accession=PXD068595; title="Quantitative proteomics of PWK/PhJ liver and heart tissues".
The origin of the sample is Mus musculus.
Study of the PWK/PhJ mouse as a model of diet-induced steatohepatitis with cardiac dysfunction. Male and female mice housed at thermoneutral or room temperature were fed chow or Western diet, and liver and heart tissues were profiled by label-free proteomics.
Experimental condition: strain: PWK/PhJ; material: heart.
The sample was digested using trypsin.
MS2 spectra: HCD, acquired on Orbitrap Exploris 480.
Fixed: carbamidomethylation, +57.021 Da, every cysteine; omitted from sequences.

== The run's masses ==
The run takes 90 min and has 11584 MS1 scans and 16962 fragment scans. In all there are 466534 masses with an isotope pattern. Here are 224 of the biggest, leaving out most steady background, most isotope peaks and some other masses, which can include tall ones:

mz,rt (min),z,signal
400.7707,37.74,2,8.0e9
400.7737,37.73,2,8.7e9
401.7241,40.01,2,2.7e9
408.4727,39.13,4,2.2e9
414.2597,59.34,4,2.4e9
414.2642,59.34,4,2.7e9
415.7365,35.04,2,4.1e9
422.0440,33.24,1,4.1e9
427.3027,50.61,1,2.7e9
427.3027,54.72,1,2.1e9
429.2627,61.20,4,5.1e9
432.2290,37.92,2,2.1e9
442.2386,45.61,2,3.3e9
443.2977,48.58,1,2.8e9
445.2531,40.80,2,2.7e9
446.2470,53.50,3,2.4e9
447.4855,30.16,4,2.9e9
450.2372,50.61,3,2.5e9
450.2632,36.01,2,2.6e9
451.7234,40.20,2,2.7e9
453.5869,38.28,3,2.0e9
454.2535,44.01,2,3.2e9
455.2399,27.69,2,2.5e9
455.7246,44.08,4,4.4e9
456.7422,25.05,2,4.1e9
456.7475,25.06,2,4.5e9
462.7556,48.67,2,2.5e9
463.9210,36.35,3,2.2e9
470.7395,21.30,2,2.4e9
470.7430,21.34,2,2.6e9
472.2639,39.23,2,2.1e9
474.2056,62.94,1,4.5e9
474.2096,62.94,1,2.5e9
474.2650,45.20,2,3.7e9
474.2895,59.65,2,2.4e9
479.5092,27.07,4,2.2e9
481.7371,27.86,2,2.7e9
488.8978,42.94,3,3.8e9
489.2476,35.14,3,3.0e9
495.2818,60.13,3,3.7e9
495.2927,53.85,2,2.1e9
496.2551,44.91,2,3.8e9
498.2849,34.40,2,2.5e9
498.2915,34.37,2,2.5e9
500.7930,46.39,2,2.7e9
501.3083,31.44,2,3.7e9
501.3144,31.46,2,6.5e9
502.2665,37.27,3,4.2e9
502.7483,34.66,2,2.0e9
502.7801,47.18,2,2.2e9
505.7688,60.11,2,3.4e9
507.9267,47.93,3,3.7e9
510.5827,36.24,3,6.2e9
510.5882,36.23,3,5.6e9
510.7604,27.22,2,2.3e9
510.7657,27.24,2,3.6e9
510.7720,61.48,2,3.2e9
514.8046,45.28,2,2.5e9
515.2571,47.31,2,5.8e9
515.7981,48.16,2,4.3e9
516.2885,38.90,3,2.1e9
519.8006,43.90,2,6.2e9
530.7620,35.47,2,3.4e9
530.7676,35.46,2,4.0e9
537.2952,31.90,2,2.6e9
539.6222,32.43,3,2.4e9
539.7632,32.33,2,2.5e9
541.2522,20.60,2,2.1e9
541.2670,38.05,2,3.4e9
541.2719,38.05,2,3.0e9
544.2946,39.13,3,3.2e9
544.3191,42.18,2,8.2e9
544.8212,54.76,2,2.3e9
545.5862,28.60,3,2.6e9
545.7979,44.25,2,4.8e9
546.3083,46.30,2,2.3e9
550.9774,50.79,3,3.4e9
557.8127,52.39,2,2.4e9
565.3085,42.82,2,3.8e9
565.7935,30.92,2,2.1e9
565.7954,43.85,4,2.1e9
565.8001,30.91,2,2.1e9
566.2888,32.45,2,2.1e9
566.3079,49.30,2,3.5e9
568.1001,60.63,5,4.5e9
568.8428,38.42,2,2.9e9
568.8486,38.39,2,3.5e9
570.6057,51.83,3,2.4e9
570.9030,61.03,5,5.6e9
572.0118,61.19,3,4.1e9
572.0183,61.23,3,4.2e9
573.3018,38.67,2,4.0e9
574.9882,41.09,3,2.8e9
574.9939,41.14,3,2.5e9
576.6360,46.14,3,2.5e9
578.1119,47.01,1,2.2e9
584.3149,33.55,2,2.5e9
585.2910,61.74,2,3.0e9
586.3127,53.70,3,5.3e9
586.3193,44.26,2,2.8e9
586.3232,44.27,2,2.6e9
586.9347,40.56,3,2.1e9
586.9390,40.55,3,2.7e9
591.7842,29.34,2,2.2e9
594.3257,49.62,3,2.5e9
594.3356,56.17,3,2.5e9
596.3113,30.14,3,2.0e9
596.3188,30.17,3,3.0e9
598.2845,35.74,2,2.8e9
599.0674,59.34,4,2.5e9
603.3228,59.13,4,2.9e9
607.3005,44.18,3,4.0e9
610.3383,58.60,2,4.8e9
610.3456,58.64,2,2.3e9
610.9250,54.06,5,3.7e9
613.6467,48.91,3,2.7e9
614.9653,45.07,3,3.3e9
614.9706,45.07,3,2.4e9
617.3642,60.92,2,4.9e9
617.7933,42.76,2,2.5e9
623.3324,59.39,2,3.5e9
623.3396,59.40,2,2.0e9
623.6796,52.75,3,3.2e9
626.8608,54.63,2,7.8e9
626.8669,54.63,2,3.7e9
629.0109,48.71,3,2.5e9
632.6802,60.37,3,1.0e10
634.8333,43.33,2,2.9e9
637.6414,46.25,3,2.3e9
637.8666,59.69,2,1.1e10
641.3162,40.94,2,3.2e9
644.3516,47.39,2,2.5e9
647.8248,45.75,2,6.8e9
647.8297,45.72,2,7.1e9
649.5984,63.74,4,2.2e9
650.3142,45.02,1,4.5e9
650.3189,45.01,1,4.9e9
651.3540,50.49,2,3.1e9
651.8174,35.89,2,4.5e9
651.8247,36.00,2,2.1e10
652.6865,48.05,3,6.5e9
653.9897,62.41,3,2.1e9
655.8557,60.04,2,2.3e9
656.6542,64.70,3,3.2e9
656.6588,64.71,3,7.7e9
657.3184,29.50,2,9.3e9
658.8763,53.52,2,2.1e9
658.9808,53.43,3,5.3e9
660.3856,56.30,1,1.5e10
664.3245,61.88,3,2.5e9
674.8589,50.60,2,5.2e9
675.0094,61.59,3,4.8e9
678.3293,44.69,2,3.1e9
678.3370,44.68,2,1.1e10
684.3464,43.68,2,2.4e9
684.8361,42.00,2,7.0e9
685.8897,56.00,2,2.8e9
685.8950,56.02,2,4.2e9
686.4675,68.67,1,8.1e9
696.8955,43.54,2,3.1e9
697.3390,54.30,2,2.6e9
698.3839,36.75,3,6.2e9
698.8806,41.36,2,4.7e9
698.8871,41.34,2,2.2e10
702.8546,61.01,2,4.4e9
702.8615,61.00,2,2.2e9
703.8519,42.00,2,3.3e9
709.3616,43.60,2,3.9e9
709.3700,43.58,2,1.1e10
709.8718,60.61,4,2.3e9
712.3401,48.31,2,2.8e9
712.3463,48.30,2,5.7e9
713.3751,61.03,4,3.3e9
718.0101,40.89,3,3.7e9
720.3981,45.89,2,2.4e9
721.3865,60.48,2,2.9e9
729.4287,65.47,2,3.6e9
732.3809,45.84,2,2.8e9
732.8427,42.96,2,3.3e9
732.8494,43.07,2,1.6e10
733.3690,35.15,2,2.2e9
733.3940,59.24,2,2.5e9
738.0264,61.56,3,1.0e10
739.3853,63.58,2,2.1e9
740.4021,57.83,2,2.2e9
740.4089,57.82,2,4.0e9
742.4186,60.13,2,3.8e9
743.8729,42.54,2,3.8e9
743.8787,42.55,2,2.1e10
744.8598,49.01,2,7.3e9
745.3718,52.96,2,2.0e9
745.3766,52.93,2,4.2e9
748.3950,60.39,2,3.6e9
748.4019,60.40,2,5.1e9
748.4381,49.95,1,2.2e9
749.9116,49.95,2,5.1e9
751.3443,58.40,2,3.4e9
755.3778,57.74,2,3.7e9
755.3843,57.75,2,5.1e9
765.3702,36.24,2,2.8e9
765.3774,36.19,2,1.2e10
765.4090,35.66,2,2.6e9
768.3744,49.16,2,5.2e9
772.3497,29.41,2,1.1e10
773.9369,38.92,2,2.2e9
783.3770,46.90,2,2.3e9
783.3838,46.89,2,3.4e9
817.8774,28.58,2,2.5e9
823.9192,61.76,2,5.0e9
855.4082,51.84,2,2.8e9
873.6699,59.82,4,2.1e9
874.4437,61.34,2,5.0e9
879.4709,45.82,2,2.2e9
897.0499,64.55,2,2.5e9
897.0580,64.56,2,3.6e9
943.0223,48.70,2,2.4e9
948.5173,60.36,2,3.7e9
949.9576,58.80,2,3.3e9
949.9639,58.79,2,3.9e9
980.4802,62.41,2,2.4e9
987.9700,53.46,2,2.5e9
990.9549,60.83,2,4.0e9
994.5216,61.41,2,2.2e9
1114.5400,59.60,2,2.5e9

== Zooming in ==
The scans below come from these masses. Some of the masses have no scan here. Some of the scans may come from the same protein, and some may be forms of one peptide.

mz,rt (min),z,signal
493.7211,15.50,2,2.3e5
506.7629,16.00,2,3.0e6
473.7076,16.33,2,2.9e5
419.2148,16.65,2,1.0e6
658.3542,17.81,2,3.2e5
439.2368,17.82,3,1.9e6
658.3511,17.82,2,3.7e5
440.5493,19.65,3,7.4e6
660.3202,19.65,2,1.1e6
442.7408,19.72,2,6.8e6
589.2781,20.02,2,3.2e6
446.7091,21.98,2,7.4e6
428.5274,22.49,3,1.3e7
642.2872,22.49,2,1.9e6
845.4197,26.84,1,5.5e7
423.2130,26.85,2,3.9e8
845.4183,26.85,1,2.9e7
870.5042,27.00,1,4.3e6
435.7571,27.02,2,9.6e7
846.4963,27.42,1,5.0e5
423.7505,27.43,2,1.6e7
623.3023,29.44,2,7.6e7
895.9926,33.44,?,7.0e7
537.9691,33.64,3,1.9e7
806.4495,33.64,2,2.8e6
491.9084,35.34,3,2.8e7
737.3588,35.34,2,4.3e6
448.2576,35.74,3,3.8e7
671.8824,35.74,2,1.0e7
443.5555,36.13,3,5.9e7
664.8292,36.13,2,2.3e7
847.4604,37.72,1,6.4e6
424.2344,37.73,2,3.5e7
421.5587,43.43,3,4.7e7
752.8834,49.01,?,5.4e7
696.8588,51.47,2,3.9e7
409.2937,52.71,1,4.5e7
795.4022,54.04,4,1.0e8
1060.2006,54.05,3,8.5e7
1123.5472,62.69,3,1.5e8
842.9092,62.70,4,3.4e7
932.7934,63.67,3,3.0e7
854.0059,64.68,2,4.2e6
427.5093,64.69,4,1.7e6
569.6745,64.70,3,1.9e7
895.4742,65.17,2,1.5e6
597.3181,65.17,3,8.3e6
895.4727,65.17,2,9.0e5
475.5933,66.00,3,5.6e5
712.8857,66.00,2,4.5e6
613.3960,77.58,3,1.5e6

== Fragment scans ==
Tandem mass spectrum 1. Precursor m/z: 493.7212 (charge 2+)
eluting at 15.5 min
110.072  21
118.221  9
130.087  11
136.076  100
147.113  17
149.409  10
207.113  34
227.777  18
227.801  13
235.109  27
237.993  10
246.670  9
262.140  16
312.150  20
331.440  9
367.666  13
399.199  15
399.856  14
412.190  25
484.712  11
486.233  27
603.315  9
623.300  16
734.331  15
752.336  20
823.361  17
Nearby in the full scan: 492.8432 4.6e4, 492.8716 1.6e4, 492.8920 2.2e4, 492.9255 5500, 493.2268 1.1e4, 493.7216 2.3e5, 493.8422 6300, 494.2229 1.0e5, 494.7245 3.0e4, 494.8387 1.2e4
Peak labels:
- imm(H), 110.072
- y1-NH3, 130.087
- imm(Y), 136.076
- y1, 147.113
- a2, 207.113
- b2, 235.109
- y2, 262.140
- y5^2+, 312.150
- y6-H2O^2+, 367.666
- y3, 399.199
- y7^2+, 412.190
- precursor-H2O^2+, 484.712
- y4, 486.233
- y6-H2O, 734.331
- y6, 752.336
Best hit: YAEHSHDK [confident]
Protein: Ryanodine receptor 2 (Ryr2, E9Q401) (or a close relative)

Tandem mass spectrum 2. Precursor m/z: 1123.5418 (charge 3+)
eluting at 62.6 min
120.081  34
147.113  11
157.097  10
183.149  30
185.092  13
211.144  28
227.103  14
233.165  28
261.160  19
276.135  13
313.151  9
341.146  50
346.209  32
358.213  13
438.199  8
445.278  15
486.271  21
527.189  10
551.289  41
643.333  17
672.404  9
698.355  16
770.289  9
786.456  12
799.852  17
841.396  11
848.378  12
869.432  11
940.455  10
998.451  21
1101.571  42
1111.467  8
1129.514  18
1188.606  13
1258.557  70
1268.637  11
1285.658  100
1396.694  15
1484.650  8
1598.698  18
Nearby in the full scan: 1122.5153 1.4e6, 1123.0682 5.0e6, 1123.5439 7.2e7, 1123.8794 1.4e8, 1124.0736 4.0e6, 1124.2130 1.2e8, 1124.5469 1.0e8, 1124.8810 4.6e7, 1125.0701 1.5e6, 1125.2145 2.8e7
Peak labels:
- imm(F), 120.081
- y1, 147.113
- internal PS-CO, 157.097
- internal PL-CO, 183.149
- internal PS, 185.092
- internal PL, 211.144
- internal EP, 227.103
- a2, 233.165
- b2, 261.160
- internal FQ, 276.135
- internal QPS, 313.151
- internal PEN, 341.146
- y3, 346.209
- internal PLF, 358.213
- internal PENP, 438.199
- y4, 445.278
- internal PLFQ, 486.271
- internal HEME, 527.189
- y10^2+, 551.289
- y12^2+, 643.333
- y6, 672.404
- y13-H2O^2+, 698.355
- b13^2+, 799.852
- b14^2+, 848.378
- b7, 869.432
- y10, 1101.571
- b9, 1129.514
- y11, 1188.606
- b10, 1258.557
- y12-NH3, 1268.637
- y12, 1285.658
- y13-NH3, 1396.694
- b12, 1484.650
- b13, 1598.698
Best hit: FILDGWHEMEPENPLFQPSPSMNNLVAQK [confident]
Protein: Hydroxyacyl-coenzyme A dehydrogenase, mitochondrial (Hadh, Q61425)

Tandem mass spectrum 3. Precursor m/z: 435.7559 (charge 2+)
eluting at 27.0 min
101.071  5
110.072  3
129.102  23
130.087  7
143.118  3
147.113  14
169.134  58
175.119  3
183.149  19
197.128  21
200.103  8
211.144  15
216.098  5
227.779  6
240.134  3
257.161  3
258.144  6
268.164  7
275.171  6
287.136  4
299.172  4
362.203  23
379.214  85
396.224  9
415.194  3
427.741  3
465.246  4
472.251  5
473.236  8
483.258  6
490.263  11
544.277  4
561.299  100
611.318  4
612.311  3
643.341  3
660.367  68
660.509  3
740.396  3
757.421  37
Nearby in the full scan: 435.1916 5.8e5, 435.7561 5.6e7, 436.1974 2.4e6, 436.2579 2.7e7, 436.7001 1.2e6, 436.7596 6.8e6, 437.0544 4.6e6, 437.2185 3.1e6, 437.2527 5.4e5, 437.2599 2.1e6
Peak labels:
- imm(Q), 101.071
- y1-H2O, 129.102
- y1-NH3, 130.087
- y1, 147.113
- internal PV-CO, 169.134
- a2, 183.149
- internal PV, 197.128
- internal AQ, 200.103
- b2, 211.144
- internal QS, 216.098
- y2-H2O, 257.161
- y2-NH3, 258.144
- internal PVA, 268.164
- y2, 275.171
- internal AQS, 287.136
- internal VAQ, 299.172
- y3, 362.203
- y7^2+, 379.214
- internal PVAQ, 396.224
- internal AQSQ, 415.194
- y4-H2O, 472.251
- y4-NH3, 473.236
- internal PVAQS, 483.258
- y4, 490.263
- y5-NH3, 544.277
- y5, 561.299
- internal PVAQSQ, 611.318
- y6-NH3, 643.341
- y6, 660.367
- y7-NH3, 740.396
- y7, 757.421
Best hit: LPVAQSQK [confident]
Protein: MICOS complex subunit Mic60 (Immt, Q8CAQ8)

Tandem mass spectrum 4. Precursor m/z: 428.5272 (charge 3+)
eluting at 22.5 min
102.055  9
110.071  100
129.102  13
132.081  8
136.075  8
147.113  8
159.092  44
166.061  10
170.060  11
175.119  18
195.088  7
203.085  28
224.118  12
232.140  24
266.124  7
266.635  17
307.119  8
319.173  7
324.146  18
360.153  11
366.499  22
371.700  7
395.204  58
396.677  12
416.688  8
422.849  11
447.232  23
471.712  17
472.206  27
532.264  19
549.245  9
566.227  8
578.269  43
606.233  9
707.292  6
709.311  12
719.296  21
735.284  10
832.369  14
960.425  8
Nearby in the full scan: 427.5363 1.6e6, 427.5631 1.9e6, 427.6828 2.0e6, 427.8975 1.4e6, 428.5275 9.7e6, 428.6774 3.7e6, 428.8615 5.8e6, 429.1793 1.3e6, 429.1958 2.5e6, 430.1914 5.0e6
Peak labels:
- imm(E), 102.055
- imm(H), 110.071
- imm(Y), 136.075
- imm(W), 159.092
- y1, 175.119
- y2, 232.140
- internal HQ, 266.124
- y4^2+, 266.635
- b2, 324.146
- y9^3+, 366.499
- y3, 395.204
- y7^2+, 416.688
- precursor-NH3^3+, 422.849
- y8-H2O^2+, 471.712
- y8-NH3^2+, 472.206
- y4, 532.264
- y9^2+, 549.245
- b6-NH3, 735.284
- y7, 832.369
- y8, 960.425
Best hit: WHQGNEHYGR [confident]
Protein: Ryanodine receptor 2 (Ryr2, E9Q401)
Likely co-fragmented peptide: M[+15.9949]MMQSGR/2 at m/z 428.68, with y3 319.173, y4 447.232, y5 578.269, y6 709.311

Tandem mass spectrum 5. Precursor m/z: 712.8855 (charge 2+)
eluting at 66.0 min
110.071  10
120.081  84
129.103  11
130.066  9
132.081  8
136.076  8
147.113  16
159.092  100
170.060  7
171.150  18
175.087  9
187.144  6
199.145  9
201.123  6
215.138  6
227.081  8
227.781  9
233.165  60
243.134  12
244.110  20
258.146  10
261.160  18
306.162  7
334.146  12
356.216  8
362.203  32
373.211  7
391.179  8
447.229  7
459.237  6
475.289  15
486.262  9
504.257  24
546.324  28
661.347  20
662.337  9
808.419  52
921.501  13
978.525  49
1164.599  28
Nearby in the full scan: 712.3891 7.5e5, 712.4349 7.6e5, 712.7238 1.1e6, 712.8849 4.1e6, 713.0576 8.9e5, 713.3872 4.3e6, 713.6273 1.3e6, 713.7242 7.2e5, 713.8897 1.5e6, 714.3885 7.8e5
Peak labels:
- imm(F), 120.081
- y1-H2O, 129.103
- y1, 147.113
- imm(W), 159.092
- internal LS, 201.123
- a2, 233.165
- internal WG, 244.110
- y2-NH3, 258.146
- b2, 261.160
- y3, 362.203
- internal FWG, 391.179
- y4, 475.289
- b4, 504.257
- y5, 546.324
- y6, 661.347
- y7, 808.419
- y8, 921.501
- y9, 978.525
- y10, 1164.599
Best hit: LFWGIFDALSQK [confident]
Protein: Ryanodine receptor 2 (Ryr2, E9Q401)

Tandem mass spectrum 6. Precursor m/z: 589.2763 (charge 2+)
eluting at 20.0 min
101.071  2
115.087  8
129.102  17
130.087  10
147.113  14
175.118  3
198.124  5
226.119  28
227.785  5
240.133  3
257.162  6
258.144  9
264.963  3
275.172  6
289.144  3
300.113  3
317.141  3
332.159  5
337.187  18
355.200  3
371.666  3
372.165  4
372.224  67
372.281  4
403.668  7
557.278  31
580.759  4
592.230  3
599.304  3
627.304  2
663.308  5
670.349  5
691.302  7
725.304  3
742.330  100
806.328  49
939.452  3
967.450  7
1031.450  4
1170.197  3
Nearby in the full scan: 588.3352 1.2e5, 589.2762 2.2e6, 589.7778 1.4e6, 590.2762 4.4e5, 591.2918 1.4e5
Peak labels:
- imm(Q), 101.071
- y1-H2O, 129.102
- y1-NH3, 130.087
- y1, 147.113
- internal PQ-CO, 198.124
- internal PQ, 226.119
- y2-H2O, 257.162
- y2-NH3, 258.144
- y2, 275.172
- a2, 289.144
- b2-NH3, 300.113
- b2, 317.141
- y3-NH3, 355.200
- y3, 372.224
- b6^2+, 403.668
- precursor-CH4SO^2+, 557.278
- precursor-NH3^2+, 580.759
- b4, 592.230
- b5-CH4SO, 627.304
- a5, 663.308
- b5, 691.302
- b6-CH4SO, 742.330
- b6, 806.328
- b8, 1031.450
Best hit: CRM[+15.9949]QVDPQK [confident]
Protein: Solute carrier family 25 member 3 (Slc25a3, Q8VEM8)

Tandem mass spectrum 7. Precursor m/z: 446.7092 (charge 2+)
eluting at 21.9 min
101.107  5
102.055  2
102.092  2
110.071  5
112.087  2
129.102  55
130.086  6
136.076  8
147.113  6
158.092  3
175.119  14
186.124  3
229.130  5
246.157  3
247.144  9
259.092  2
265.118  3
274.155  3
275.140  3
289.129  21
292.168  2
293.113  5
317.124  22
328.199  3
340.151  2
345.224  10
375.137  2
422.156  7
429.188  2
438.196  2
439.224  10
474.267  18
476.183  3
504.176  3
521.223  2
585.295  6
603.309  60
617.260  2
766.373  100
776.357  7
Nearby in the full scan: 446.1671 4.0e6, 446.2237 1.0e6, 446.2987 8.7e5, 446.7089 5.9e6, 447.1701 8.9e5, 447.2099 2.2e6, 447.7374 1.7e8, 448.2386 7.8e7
Peak labels:
- imm(K), 101.107
- imm(E), 102.055
- y1-H2O, 129.102
- y1-NH3, 130.086
- y1, 147.113
- b3, 375.137
- precursor-NH3^2+, 438.196
- a4, 476.183
- b4, 504.176
- b5, 617.260
Best hit: VDCEIEK [probable]
Protein: Collagen alpha-6(VI) chain (Col6a6, Q8C6K9)

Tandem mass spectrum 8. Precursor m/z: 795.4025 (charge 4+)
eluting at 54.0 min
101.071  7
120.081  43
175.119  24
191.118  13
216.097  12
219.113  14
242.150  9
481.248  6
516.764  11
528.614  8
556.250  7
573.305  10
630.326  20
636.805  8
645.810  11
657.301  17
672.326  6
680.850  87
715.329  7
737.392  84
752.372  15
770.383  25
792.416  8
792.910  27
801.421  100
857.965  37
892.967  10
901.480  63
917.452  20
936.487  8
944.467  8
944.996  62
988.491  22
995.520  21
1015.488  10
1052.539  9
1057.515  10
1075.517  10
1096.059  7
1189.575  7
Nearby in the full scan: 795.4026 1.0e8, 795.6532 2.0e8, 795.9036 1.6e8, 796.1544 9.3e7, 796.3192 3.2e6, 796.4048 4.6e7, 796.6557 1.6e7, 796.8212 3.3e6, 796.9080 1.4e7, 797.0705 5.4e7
Peak labels:
- imm(Q), 101.071
- imm(F), 120.081
- y1, 175.119
- a2, 191.118
- internal NT, 216.097
- b2, 219.113
- internal LQ, 242.150
- y8^2+, 481.248
- y9^2+, 516.764
- b5, 556.250
- y10^2+, 573.305
- y11^2+, 630.326
- b12-H2O^2+, 636.805
- b12^2+, 645.810
- b6, 657.301
- y12^2+, 680.850
- y13^2+, 737.392
- b7-H2O, 752.372
- b7, 770.383
- y14-H2O^2+, 792.416
- y14-NH3^2+, 792.910
- y14^2+, 801.421
- y15^2+, 857.965
- y16-NH3^2+, 892.967
- y16^2+, 901.480
- b8, 917.452
- y17-NH3^2+, 936.487
- y17^2+, 944.996
- b9, 988.491
- y18^2+, 995.520
- y9-NH3, 1015.488
- y19^2+, 1052.539
- b10-H2O, 1057.515
- b10, 1075.517
- y20^2+, 1096.059
Best hit: FAAEHTIFASNTSSLQITNIANATTRQDR [confident]
Protein: Hydroxyacyl-coenzyme A dehydrogenase, mitochondrial (Hadh, Q61425)

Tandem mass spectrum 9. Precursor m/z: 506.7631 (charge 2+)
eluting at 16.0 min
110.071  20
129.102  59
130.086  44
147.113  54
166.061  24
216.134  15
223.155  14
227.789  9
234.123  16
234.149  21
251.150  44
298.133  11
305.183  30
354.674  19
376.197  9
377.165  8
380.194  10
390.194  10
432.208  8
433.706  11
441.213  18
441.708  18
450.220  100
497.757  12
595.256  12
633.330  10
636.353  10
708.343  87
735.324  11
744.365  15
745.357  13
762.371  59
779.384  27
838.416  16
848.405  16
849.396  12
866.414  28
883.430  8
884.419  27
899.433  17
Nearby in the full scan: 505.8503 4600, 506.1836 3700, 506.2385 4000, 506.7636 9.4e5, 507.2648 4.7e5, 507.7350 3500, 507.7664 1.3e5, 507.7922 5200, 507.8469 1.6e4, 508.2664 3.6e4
Peak labels:
- imm(H), 110.071
- y1-H2O, 129.102
- y1-NH3, 130.086
- y1, 147.113
- y2-H2O, 216.134
- a2, 223.155
- y2, 234.149
- b2, 251.150
- y3, 305.183
- b6^2+, 354.674
- b3, 380.194
- b7^2+, 390.194
- b8^2+, 433.706
- y8-H2O^2+, 441.213
- y8-NH3^2+, 441.708
- y8^2+, 450.220
- precursor-H2O^2+, 497.757
- y6, 633.330
- b6, 708.343
- y7-H2O, 744.365
- y7-NH3, 745.357
- y7, 762.371
- b7, 779.384
- a8, 838.416
- b8-H2O, 848.405
- b8-NH3, 849.396
- b8, 866.414
- y8, 899.433
Best hit: LHERGDASK [confident]
Protein: Hydroxyacyl-coenzyme A dehydrogenase, mitochondrial (Hadh, Q61425)

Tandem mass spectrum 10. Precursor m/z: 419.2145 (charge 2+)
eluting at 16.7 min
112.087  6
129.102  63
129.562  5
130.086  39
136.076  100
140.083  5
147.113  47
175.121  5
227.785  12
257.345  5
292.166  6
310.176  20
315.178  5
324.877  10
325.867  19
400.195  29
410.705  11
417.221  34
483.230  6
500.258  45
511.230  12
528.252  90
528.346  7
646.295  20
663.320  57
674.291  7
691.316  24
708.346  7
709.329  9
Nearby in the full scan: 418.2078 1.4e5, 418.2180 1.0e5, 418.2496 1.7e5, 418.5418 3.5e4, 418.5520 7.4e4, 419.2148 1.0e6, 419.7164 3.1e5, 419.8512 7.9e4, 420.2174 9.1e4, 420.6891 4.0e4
Peak labels:
- imm(R-NH3), 112.087
- y1-H2O, 129.102
- y1-NH3, 130.086
- imm(Y), 136.076
- y1, 147.113
- y2-H2O, 292.166
- y2, 310.176
- a3, 315.178
- b4, 400.195
- precursor-NH3^2+, 410.705
- a5, 500.258
- b5-NH3, 511.230
- b5, 528.252
- a6, 663.320
- b6-NH3, 674.291
- b6, 691.316
Best hit: REGGQYK [likely]
Protein: Ryanodine receptor 2 (Ryr2, E9Q401), if the peptide is right

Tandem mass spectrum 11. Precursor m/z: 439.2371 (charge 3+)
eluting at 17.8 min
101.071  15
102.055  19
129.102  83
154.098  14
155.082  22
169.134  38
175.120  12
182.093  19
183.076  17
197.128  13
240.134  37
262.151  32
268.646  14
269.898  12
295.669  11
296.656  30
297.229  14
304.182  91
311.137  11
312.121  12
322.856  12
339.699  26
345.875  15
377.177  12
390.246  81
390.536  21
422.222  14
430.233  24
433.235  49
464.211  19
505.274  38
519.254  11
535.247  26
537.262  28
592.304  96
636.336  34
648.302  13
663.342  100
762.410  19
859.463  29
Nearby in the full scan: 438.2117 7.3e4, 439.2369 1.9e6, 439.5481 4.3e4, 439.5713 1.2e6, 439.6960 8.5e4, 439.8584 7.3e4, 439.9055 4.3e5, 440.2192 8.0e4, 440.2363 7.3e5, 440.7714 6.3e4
Peak labels:
- a1, 101.071
- imm(E), 102.055
- y1-H2O, 129.102
- internal PV-CO, 169.134
- b2-H2O, 182.093
- b2-NH3, 183.076
- internal PV, 197.128
- b5-H2O^2+, 268.646
- y5^2+, 296.656
- b3-H2O, 311.137
- b3-NH3, 312.121
- y3, 390.246
- y8^2+, 430.233
- precursor-H2O^3+, 433.235
- y4, 505.274
- b5-NH3, 537.262
- y5, 592.304
- b6-NH3, 636.336
- y6, 663.342
- y7, 762.410
- y8, 859.463
Best hit: QAEKPVASDSRK [confident]
Protein: Ryanodine receptor 2 (Ryr2, E9Q401)

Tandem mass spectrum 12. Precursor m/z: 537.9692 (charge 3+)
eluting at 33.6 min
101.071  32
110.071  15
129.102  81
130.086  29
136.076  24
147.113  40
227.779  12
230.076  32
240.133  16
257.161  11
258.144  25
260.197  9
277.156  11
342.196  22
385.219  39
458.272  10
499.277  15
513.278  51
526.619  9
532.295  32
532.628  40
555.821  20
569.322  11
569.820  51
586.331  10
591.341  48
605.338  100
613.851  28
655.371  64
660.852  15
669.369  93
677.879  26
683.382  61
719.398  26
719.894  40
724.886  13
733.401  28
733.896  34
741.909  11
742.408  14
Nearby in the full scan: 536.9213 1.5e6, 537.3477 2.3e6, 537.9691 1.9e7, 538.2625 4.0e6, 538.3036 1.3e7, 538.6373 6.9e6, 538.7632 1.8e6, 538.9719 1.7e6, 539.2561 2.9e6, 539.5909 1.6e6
Peak labels:
- imm(Q), 101.071
- y1-H2O, 129.102
- y1-NH3, 130.086
- y1, 147.113
- y2-H2O, 257.161
- y2-NH3, 258.144
- b3, 385.219
- b4, 513.278
- precursor-NH3^3+, 532.295
- precursor-NH3^3+ iso1, 532.628
- b9^2+, 569.820
- b10^2+, 605.338
- b11-NH3^2+, 660.852
- b11^2+, 669.369
- y12-H2O^2+, 719.398
- y12-H2O^2+ iso1, 719.894
- b12-NH3^2+, 724.886
- b12^2+, 733.401
Best hit: RIDQLNRELAQQK [confident]
Protein: MICOS complex subunit Mic60 (Immt, Q8CAQ8)

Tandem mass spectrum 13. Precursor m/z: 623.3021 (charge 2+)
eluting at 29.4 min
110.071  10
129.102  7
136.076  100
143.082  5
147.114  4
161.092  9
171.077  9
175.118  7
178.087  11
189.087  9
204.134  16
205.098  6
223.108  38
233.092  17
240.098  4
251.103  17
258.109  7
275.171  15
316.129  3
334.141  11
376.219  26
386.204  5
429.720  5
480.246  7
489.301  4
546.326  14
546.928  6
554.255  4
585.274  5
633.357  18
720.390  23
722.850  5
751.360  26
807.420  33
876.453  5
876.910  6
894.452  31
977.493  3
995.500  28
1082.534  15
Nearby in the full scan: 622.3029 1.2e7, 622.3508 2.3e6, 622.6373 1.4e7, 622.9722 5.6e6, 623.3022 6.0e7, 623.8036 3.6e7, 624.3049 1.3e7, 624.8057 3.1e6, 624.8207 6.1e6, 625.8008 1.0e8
Peak labels:
- y1-H2O, 129.102
- imm(Y), 136.076
- y1, 147.114
- internal ST-CO, 161.092
- internal ST-H2O, 171.077
- internal ST, 189.087
- y2, 204.134
- a2, 223.108
- b2-H2O, 233.092
- b2, 251.103
- y3, 275.171
- b3-H2O, 334.141
- y4, 376.219
- y5, 489.301
- y6, 546.326
- y7, 633.357
- y8, 720.390
- y9, 807.420
- y10, 894.452
- y11-H2O, 977.493
- y11, 995.500
- y12, 1082.534
Best hit: YSTSSSSGLTAGK [confident]
Protein: MICOS complex subunit Mic60 (Immt, Q8CAQ8)

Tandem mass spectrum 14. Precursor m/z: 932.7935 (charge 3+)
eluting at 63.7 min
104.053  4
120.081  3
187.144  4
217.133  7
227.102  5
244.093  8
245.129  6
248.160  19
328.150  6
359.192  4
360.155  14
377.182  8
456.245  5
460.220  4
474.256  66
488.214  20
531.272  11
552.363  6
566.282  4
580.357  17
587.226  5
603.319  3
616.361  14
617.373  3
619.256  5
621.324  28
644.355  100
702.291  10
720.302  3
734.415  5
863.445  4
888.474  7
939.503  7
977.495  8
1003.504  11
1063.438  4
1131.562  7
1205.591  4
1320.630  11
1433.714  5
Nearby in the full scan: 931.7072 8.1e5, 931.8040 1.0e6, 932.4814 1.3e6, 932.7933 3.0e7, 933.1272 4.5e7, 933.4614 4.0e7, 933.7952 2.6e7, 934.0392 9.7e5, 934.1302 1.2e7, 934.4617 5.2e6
Peak labels:
- imm(M), 104.053
- imm(F), 120.081
- internal PF-CO, 217.133
- internal PE, 227.102
- internal DQ, 244.093
- internal PF, 245.129
- y2, 248.160
- internal PET, 328.150
- y3-H2O, 359.192
- internal PFD, 360.155
- y4-H2O, 456.245
- y4, 474.256
- internal PFDQ, 488.214
- b4, 531.272
- b9^2+, 566.282
- b5-CH4SO, 580.357
- y5-H2O, 603.319
- a5, 616.361
- internal PFDQM, 619.256
- y5, 621.324
- b5, 644.355
- internal PFDQMT, 720.302
- y6, 734.415
- y7, 863.445
- b7, 888.474
- b8-CH4SO, 939.503
- y8, 977.495
- b8, 1003.504
- b9, 1131.562
- y11, 1320.630
- y12, 1433.714
Best hit: M[+15.9949]RNIIPFDQMTIDDLNEIFPETK [confident]
Protein: ATP synthase peripheral stalk subunit d, mitochondrial (Atp5pd, Q9DCX2)

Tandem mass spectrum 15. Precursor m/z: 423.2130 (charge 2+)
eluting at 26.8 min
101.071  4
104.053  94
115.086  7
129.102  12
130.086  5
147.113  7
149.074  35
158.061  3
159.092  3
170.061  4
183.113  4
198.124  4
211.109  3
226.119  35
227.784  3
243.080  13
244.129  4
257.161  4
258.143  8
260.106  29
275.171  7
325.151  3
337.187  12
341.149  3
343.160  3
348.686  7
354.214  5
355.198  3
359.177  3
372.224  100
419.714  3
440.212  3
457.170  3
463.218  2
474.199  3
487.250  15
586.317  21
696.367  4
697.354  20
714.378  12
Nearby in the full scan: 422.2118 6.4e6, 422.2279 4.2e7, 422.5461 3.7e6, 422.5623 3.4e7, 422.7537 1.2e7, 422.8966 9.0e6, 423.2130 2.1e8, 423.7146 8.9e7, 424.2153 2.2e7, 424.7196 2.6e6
Compared with scan 6, this peptide measures about 332.13 Da lighter. Recurring here: that scan's y1, y2 and y3. Moved by the same mass: that scan's b4 to 260.106 (b2 here), b5 to 359.177 (b3 here), b6 to 474.199 (b4 here).
Peak labels:
- imm(Q), 101.071
- imm(M), 104.053
- y1-H2O, 129.102
- y1-NH3, 130.086
- y1, 147.113
- internal PQ-CO, 198.124
- internal PQ, 226.119
- b2-NH3, 243.080
- y4^2+, 244.129
- y2-H2O, 257.161
- y2-NH3, 258.143
- b2, 260.106
- y2, 275.171
- internal QVD, 343.160
- y6-H2O^2+, 348.686
- y3-H2O, 354.214
- y3-NH3, 355.198
- b3, 359.177
- y3, 372.224
- internal QVDP, 440.212
- b4-NH3, 457.170
- b4, 474.199
- y4, 487.250
- y5, 586.317
- y6-H2O, 696.367
- y6-NH3, 697.354
- y6, 714.378
Best hit: MQVDPQK [confident]
Protein: Solute carrier family 25 member 3 (Slc25a3, Q8VEM8)

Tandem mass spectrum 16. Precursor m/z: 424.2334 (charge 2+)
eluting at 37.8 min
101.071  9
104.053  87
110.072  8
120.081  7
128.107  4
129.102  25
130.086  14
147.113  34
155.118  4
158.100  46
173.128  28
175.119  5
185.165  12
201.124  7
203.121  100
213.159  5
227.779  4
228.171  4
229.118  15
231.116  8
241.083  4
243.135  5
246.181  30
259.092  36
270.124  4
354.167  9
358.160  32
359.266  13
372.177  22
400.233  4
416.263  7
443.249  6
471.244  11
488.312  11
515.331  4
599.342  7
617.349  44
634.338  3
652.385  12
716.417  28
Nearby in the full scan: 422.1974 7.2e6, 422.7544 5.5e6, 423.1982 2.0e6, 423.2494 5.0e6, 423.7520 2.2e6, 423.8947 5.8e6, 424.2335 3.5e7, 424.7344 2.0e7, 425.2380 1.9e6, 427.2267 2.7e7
Peak labels:
- imm(M), 104.053
- y1-H2O, 129.102
- y1-NH3, 130.086
- y1, 147.113
- internal IV-CO, 185.165
- internal VE-CO, 201.124
- a2, 203.121
- internal IV, 213.159
- y2-H2O, 228.171
- internal VE, 229.118
- b2, 231.116
- internal EE-H2O, 241.083
- internal EI, 243.135
- y2, 246.181
- internal EE, 259.092
- internal EEI-H2O, 354.167
- internal VEE, 358.160
- y3, 359.266
- internal EEI, 372.177
- internal VEEI, 471.244
- y4, 488.312
- y5-H2O, 599.342
- y5, 617.349
- y6, 716.417
Best hit: MVEEIVK [confident]
Protein: Fibrinogen gamma chain (Fgg, Q8VCM7)

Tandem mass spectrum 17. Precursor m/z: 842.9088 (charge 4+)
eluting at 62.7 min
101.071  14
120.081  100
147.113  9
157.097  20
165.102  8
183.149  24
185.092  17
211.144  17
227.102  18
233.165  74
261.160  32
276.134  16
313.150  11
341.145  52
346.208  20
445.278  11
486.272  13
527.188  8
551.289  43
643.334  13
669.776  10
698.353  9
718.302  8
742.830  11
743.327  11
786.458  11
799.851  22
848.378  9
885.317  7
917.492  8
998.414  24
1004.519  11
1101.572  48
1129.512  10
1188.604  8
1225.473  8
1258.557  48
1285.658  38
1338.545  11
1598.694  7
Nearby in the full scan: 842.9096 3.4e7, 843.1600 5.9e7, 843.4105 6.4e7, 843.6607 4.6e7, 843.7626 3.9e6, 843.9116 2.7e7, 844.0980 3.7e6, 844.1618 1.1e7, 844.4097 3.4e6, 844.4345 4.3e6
Same neutral mass as scan 2, at another charge and at about the same time. Recurring here: that scan's y1, y3, y4, y10, y10^2+, y11, y12 and y12^2+.
Peak labels:
- imm(Q), 101.071
- imm(F), 120.081
- y1, 147.113
- internal PS-CO, 157.097
- internal PL-CO, 183.149
- internal PS, 185.092
- internal PL, 211.144
- internal EP, 227.102
- a2, 233.165
- b2, 261.160
- internal FQ, 276.134
- internal QPS, 313.150
- internal PEN, 341.145
- y3, 346.208
- y4, 445.278
- internal PLFQ, 486.272
- y10^2+, 551.289
- y12^2+, 643.334
- y13-H2O^2+, 698.353
- b12^2+, 742.830
- b12^2+ iso1, 743.327
- b13^2+, 799.851
- b14^2+, 848.378
- y8, 917.492
- y9, 1004.519
- y10, 1101.572
- b9, 1129.512
- y11, 1188.604
- b10, 1258.557
- y12, 1285.658
- b13, 1598.694
Best hit: FILDGWHEMEPENPLFQPSPSMNNLVAQK [confident]
Protein: Hydroxyacyl-coenzyme A dehydrogenase, mitochondrial (Hadh, Q61425)

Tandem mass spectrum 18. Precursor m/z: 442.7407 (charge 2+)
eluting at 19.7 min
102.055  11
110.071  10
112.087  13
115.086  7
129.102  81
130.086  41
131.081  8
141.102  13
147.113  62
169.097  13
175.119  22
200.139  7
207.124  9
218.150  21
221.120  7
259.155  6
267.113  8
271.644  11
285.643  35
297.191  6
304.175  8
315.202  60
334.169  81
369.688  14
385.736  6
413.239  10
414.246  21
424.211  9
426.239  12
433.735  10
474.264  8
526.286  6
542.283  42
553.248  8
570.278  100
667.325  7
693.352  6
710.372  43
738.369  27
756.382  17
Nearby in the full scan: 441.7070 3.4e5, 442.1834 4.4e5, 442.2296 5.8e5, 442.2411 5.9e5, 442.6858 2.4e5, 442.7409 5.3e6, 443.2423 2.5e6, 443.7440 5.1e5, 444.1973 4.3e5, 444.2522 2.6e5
Peak labels:
- imm(E), 102.055
- imm(H), 110.071
- imm(R-NH3), 112.087
- y1-H2O, 129.102
- y1-NH3, 130.086
- internal PA-CO, 141.102
- y1, 147.113
- internal PA, 169.097
- y2-H2O, 200.139
- y2, 218.150
- b4^2+, 285.643
- y3-H2O, 297.191
- b2, 304.175
- y3, 315.202
- b5^2+, 334.169
- b6^2+, 369.688
- a3, 413.239
- b3-NH3, 424.211
- y4-H2O, 426.239
- precursor-H2O^2+, 433.735
- a4, 542.283
- b4-NH3, 553.248
- b4, 570.278
- b5, 667.325
- a6, 710.372
- b6, 738.369
Best hit: RFHEPAK [probable]
Protein: Ryanodine receptor 2 (Ryr2, E9Q401) (or a close relative)

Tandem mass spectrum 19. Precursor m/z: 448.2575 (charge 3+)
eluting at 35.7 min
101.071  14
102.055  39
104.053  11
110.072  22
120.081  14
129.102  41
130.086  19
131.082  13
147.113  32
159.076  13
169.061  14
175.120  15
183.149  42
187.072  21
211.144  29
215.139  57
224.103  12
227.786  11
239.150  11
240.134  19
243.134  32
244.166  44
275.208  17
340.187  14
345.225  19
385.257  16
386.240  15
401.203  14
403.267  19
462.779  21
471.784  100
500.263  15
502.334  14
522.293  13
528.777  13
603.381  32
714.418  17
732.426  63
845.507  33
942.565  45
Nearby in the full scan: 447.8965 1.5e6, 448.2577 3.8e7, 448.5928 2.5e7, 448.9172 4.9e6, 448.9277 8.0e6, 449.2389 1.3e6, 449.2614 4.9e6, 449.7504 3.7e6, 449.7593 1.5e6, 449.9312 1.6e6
Peak labels:
- imm(Q), 101.071
- imm(E), 102.055
- y1-H2O, 129.102
- y1-NH3, 130.086
- internal GT-CO, 131.082
- y1, 147.113
- internal GT, 159.076
- internal EG-H2O, 169.061
- internal PL-CO, 183.149
- internal EG, 187.072
- internal PL, 211.144
- a2, 215.139
- b2, 243.134
- y2, 275.208
- internal PLE, 340.187
- y3-H2O, 385.257
- y3-NH3, 386.240
- b4, 401.203
- y3, 403.267
- y8-H2O^2+, 462.779
- y8^2+, 471.784
- y4, 502.334
- y5, 603.381
- y6-H2O, 714.418
- y6, 732.426
- y7, 845.507
- y8, 942.565
Best hit: IEGTPLETVQKK [confident]
Protein: NADH dehydrogenase [ubiquinone] 1 beta subcomplex subunit 3 (Ndufb3, Q9CQZ6)

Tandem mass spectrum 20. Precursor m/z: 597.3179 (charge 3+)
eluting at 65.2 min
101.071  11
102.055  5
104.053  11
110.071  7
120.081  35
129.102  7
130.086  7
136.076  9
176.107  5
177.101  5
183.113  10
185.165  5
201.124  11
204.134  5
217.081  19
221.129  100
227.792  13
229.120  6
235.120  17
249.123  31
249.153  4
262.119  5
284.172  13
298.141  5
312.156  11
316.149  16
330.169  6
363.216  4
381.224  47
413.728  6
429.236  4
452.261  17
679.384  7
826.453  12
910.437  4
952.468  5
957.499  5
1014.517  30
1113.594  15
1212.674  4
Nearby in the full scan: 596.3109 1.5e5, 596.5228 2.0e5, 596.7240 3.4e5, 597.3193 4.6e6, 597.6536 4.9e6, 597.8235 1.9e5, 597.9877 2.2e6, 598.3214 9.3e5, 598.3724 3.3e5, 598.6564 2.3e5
Peak labels:
- imm(E), 102.055
- imm(M), 104.053
- imm(H), 110.071
- imm(F), 120.081
- y1-H2O, 129.102
- y1-NH3, 130.086
- internal LS-H2O, 183.113
- internal LS, 201.124
- internal SE, 217.081
- a2, 221.129
- internal EV, 229.120
- internal PH, 235.120
- b2, 249.123
- internal FN, 262.119
- y2, 284.172
- internal SEV-H2O, 298.141
- internal LSE-H2O, 312.156
- internal SEV, 316.149
- internal LSE, 330.169
- y3-H2O, 363.216
- y3, 381.224
- y7^2+, 413.728
- internal LSEV, 429.236
- y4, 452.261
- y6, 679.384
- y7, 826.453
- y8, 957.499
- y9, 1014.517
- y10, 1113.594
Best hit: TFLSEVVGMFNIAPHK [confident]
Protein: Collagen alpha-6(VI) chain (Col6a6, Q8C6K9)

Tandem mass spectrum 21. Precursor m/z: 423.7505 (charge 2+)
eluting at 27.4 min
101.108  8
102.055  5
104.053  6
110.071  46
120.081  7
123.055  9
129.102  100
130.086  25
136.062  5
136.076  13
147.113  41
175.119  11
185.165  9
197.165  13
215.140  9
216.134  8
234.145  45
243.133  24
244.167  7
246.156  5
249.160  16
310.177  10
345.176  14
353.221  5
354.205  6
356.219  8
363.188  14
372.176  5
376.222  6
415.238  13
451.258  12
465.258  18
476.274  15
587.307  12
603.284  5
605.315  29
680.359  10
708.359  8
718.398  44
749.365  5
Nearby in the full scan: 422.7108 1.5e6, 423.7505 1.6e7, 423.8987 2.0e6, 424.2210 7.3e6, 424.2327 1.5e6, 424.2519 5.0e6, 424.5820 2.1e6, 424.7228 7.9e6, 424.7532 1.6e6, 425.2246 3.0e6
Peak labels:
- a1, 101.108
- imm(E), 102.055
- y1-H2O, 129.102
- y1-NH3, 130.086
- y1, 147.113
- internal LE-CO, 215.140
- y2-H2O, 216.134
- y2, 234.145
- internal LE, 243.133
- y3-H2O, 345.176
- b3-H2O, 353.221
- b3-NH3, 354.205
- internal LEL, 356.219
- y3, 363.188
- internal ELE, 372.176
- precursor-NH3^2+, 415.238
- y4, 476.274
- y5-H2O, 587.307
- y5, 605.315
- y6, 718.398
Best hit: KLELESK [confident]
Protein: Ryanodine receptor 2 (Ryr2, E9Q401) (or a close relative)

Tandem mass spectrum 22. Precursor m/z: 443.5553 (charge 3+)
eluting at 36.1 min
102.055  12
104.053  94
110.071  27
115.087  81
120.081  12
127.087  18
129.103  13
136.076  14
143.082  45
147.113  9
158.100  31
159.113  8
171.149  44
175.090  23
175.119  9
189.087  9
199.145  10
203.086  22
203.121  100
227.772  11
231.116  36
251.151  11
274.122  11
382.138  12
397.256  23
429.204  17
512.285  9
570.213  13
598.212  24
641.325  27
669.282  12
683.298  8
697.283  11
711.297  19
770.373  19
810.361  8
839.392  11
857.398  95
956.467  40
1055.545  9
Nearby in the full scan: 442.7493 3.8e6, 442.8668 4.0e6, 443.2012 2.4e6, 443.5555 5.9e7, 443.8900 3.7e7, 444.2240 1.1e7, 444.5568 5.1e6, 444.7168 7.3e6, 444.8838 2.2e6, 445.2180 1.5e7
Peak labels:
- imm(E), 102.055
- imm(M), 104.053
- imm(H), 110.071
- a2, 115.087
- y1-H2O, 129.103
- b2, 143.082
- y1, 147.113
- internal VV-CO, 171.149
- internal AM-CO, 175.090
- internal VV, 199.145
- internal AM, 203.086
- internal MV-CO, 203.121
- internal MV, 231.116
- internal HL, 251.151
- b3, 274.122
- internal EDH, 382.138
- y3, 397.256
- y7^2+, 429.204
- y4, 512.285
- y5, 641.325
- y6, 770.373
- y7-H2O, 839.392
- y7, 857.398
- y8, 956.467
- y9, 1055.545
Best hit: AAMVVSEEDHLK [confident]
Protein: Ryanodine receptor 2 (Ryr2, E9Q401)

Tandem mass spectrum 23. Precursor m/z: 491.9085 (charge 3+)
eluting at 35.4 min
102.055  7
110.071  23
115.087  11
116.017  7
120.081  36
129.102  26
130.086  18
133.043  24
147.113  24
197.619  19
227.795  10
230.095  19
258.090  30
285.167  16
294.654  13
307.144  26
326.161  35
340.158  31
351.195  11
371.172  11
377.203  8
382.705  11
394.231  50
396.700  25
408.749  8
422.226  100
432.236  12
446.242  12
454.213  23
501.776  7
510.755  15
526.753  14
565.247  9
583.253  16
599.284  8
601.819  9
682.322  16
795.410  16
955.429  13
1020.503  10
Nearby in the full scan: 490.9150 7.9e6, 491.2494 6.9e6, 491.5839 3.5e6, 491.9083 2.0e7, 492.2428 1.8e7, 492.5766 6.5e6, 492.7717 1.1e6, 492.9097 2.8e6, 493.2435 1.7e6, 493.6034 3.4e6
Peak labels:
- imm(E), 102.055
- imm(H), 110.071
- imm(F), 120.081
- y1-H2O, 129.102
- y1-NH3, 130.086
- imm(C(cam)), 133.043
- y1, 147.113
- internal PC-CO, 230.095
- internal PC, 258.090
- b2, 285.167
- y2, 307.144
- b5^2+, 340.158
- internal PCL, 371.172
- a3, 394.231
- b6^2+, 396.700
- b3, 422.226
- y3, 454.213
- b8^2+, 510.755
- y8^2+, 526.753
- y4-H2O, 565.247
- y4, 583.253
- internal PCLVE, 599.284
- y5, 682.322
- y6, 795.410
- y7, 955.429
- b8, 1020.503
Best hit: RQHPCLVEFCK [confident]
Protein: Ryanodine receptor 2 (Ryr2, E9Q401)

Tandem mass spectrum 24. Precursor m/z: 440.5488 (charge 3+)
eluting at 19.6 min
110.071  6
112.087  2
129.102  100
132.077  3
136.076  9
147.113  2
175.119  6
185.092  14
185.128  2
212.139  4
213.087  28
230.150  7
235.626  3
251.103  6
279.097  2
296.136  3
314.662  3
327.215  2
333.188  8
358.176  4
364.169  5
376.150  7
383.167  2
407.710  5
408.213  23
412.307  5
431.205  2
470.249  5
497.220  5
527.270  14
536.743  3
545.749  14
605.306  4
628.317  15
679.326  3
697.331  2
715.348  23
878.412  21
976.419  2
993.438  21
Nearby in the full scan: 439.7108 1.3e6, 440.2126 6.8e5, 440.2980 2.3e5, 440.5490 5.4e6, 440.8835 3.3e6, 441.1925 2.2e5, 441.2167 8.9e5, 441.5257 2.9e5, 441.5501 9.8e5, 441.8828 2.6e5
Peak labels:
- imm(H), 110.071
- imm(R-NH3), 112.087
- imm(Y), 136.076
- y1, 175.119
- internal PD-CO, 185.092
- b2-H2O, 212.139
- internal PD, 213.087
- b2, 230.150
- y4^2+, 235.626
- internal YS, 251.103
- internal DY, 279.097
- internal TGH, 296.136
- y6^2+, 314.662
- y3, 333.188
- y7^2+, 358.176
- y10^3+, 364.169
- internal PDY, 376.150
- internal STGH, 383.167
- y4, 470.249
- y9^2+, 497.220
- y5, 527.270
- y10-H2O^2+, 536.743
- y10^2+, 545.749
- y6, 628.317
- y7-H2O, 697.331
- y7, 715.348
- y8, 878.412
- y9-NH3, 976.419
- y9, 993.438
Best hit: TKPDYSTGHSAR [confident]
Protein: Ryanodine receptor 2 (Ryr2, E9Q401)

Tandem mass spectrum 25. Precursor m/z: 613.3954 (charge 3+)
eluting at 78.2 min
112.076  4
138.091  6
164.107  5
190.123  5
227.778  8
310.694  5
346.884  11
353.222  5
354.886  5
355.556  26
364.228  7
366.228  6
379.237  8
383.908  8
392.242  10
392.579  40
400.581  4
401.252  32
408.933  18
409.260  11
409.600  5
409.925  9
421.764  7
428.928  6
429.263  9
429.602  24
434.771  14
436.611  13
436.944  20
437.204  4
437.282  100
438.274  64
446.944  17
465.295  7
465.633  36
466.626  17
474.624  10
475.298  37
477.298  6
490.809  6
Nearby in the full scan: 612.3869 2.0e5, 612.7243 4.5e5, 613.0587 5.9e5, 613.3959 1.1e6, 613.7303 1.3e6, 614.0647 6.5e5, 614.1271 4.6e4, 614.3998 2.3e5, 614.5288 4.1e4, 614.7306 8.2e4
Peak labels: no assignments
Best hit: no confident match

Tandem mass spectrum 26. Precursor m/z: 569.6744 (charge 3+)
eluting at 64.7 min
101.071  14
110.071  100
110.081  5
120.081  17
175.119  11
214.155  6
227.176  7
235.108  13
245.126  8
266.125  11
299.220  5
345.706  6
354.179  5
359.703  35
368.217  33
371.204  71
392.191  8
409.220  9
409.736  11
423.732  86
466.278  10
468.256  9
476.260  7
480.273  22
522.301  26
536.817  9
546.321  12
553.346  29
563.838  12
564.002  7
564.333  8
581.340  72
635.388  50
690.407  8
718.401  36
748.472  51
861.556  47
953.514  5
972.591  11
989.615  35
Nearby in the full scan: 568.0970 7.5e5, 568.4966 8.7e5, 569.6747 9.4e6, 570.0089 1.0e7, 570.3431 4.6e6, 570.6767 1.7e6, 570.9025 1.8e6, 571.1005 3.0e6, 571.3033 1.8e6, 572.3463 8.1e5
Peak labels:
- imm(Q), 101.071
- imm(H), 110.071
- b2-NH3^2+, 120.081
- y1, 175.119
- internal LI, 227.176
- internal FS, 235.108
- y2-NH3, 245.126
- internal HQ, 266.125
- b3-NH3, 354.179
- b6^2+, 359.703
- b3, 371.204
- y3-NH3, 392.191
- y3, 409.220
- b7^2+, 423.732
- b4, 468.256
- internal PLHQ, 476.260
- b8^2+, 480.273
- y4, 522.301
- b9^2+, 536.817
- a5, 553.346
- y9^2+, 563.838
- precursor-NH3^3+, 564.002
- precursor-NH3^3+ iso1, 564.333
- b5, 581.340
- y5, 635.388
- a6, 690.407
- b6, 718.401
- y6, 748.472
- y7, 861.556
- y8-NH3, 972.591
- y8, 989.615
Best hit: RVDPLHQLILLFSR [confident]
Protein: Ryanodine receptor 2 (Ryr2, E9Q401)

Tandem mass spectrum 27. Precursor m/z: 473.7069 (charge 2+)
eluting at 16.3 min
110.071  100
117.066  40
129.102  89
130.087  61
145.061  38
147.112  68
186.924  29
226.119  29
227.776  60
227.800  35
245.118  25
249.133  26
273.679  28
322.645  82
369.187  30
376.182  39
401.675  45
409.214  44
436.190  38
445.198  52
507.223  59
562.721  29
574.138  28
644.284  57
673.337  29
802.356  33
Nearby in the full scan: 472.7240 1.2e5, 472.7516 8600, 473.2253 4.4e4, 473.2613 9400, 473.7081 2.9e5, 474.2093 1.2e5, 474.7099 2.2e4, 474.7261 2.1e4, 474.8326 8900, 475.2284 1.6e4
Peak labels:
- imm(H), 110.071
- a2, 117.066
- y1-H2O, 129.102
- y1-NH3, 130.087
- b2, 145.061
- y1, 147.112
- y5^2+, 322.645
- y3, 376.182
- y7^2+, 401.675
- y8-H2O^2+, 436.190
- y8^2+, 445.198
- y4, 507.223
- y5, 644.284
- y7, 802.356
Best hit: GSGTHMNDK [confident]
Protein: Basigin (Bsg, P18572)

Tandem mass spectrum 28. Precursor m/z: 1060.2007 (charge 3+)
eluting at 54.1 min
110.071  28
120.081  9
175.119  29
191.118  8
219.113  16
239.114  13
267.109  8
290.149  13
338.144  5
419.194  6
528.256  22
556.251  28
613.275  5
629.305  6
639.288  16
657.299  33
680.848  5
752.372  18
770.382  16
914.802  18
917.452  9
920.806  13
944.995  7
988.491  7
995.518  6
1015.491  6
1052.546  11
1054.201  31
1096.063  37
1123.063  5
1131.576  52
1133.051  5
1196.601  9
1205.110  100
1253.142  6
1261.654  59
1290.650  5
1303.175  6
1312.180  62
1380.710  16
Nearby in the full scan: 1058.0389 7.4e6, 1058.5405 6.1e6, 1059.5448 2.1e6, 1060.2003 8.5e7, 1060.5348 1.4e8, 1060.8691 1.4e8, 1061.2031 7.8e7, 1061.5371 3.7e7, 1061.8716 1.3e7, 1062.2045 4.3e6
Same neutral mass as scan 8, in a different charge state and at about the same time. Shared peaks include scan 8's b8, b9, y1, y12^2+, y17^2+, y18^2+, y19^2+ and y20^2+.
Peak labels:
- imm(H), 110.071
- imm(F), 120.081
- y1, 175.119
- a2, 191.118
- b2, 219.113
- internal HT, 239.114
- internal EH, 267.109
- b3, 290.149
- internal AEH, 338.144
- b4, 419.194
- a5, 528.256
- b5, 556.251
- a6, 629.305
- b6-H2O, 639.288
- b6, 657.299
- y12^2+, 680.848
- b7-H2O, 752.372
- b7, 770.382
- b8, 917.452
- y17^2+, 944.995
- b9, 988.491
- y18^2+, 995.518
- y9-NH3, 1015.491
- y19^2+, 1052.546
- precursor-H2O^3+, 1054.201
- y20^2+, 1096.063
- y21-NH3^2+, 1123.063
- y21^2+, 1131.576
- y22-NH3^2+, 1196.601
- y22^2+, 1205.110
- y23-NH3^2+, 1253.142
- y23^2+, 1261.654
- y24-H2O^2+, 1303.175
- y24^2+, 1312.180
- y25^2+, 1380.710
Best hit: FAAEHTIFASNTSSLQITNIANATTRQDR [probable]
Protein: Hydroxyacyl-coenzyme A dehydrogenase, mitochondrial (Hadh, Q61425)

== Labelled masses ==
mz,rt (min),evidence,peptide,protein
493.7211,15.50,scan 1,YAEHSHDK,Ryr2 (or a close relative)
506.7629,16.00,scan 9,LHERGDASK,Hadh
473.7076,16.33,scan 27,GSGTHMNDK,Bsg
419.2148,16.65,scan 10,REGGQYK (uncertain),"Ryr2, if the peptide is right"
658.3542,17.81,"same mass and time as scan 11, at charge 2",QAEKPVASDSRK,Ryr2
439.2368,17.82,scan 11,QAEKPVASDSRK,Ryr2
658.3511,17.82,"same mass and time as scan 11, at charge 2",QAEKPVASDSRK,Ryr2
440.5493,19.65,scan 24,TKPDYSTGHSAR,Ryr2
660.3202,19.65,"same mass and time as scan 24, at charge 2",TKPDYSTGHSAR,Ryr2
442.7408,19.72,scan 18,RFHEPAK,Ryr2 (or a close relative)
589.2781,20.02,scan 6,CRM[+15.9949]QVDPQK,Slc25a3
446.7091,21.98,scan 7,VDCEIEK,Col6a6
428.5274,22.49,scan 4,WHQGNEHYGR,Ryr2
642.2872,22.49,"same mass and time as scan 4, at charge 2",WHQGNEHYGR,Ryr2
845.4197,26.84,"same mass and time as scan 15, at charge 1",MQVDPQK,Slc25a3
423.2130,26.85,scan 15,MQVDPQK,Slc25a3
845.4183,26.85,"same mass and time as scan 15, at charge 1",MQVDPQK,Slc25a3
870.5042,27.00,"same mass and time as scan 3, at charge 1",LPVAQSQK,Immt
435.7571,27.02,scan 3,LPVAQSQK,Immt
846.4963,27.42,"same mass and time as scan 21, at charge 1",KLELESK,Ryr2 (or a close relative)
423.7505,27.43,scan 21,KLELESK,Ryr2 (or a close relative)
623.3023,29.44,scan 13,YSTSSSSGLTAGK,Immt
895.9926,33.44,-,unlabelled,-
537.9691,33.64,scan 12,RIDQLNRELAQQK,Immt
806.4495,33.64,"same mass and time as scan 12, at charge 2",RIDQLNRELAQQK,Immt
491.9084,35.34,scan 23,RQHPCLVEFCK,Ryr2
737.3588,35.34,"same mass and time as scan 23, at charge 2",RQHPCLVEFCK,Ryr2
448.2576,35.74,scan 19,IEGTPLETVQKK,Ndufb3
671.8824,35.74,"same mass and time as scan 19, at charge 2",IEGTPLETVQKK,Ndufb3
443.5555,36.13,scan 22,AAMVVSEEDHLK,Ryr2
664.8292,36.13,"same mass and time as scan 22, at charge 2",AAMVVSEEDHLK,Ryr2
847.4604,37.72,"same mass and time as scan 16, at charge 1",MVEEIVK,Fgg
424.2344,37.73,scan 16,MVEEIVK,Fgg
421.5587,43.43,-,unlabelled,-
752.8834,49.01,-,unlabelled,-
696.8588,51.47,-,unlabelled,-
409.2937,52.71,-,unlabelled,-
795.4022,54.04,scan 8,FAAEHTIFASNTSSLQITNIANATTRQDR,Hadh
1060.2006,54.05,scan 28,FAAEHTIFASNTSSLQITNIANATTRQDR,Hadh
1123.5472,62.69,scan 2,FILDGWHEMEPENPLFQPSPSMNNLVAQK,Hadh
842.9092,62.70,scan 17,FILDGWHEMEPENPLFQPSPSMNNLVAQK,Hadh
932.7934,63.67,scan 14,M[+15.9949]RNIIPFDQMTIDDLNEIFPETK,Atp5pd
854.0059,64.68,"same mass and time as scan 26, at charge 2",RVDPLHQLILLFSR,Ryr2
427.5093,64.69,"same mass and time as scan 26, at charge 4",RVDPLHQLILLFSR,Ryr2
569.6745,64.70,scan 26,RVDPLHQLILLFSR,Ryr2
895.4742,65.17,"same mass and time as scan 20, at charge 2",TFLSEVVGMFNIAPHK,Col6a6
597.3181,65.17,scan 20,TFLSEVVGMFNIAPHK,Col6a6
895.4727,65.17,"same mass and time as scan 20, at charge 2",TFLSEVVGMFNIAPHK,Col6a6
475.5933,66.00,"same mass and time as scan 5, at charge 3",LFWGIFDALSQK,Ryr2
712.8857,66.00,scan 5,LFWGIFDALSQK,Ryr2
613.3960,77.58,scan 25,unlabelled,-

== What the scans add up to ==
- Scans 1, 4, 5, 11, 18, 21, 22, 23, 24 and 26: 10 peptides of Ryanodine receptor 2 (Ryr2, E9Q401). These scans cover residues 913-923, 1145-1154, 1393-1404, 2042-2053, 2643-2654, 2723-2730, 2856-2862, 3329-3340, 3659-3672 and 4085-4091 of its 4966 residues. 3 of the peptides could also come from a close relative. Scan 10 may belong here too.
- Scans 2, 8, 9, 17 and 28: 3 peptides of Hydroxyacyl-coenzyme A dehydrogenase, mitochondrial (Hadh, Q61425). These scans cover residues 137-165, 233-241 and 272-300 of its 314 residues.
- Scans 3, 12 and 13: 3 peptides of MICOS complex subunit Mic60 (Immt, Q8CAQ8). These scans cover residues 33-45, 123-130 and 410-422 of its 757 residues.
- Scans 6 and 15: 2 peptides of Solute carrier family 25 member 3 (Slc25a3, Q8VEM8). These scans cover residues 86-94 of its 357 residues.
- Scans 7 and 20: 2 peptides of Collagen alpha-6(VI) chain (Col6a6, Q8C6K9). These scans cover residues 456-471 and 991-997 of its 2265 residues.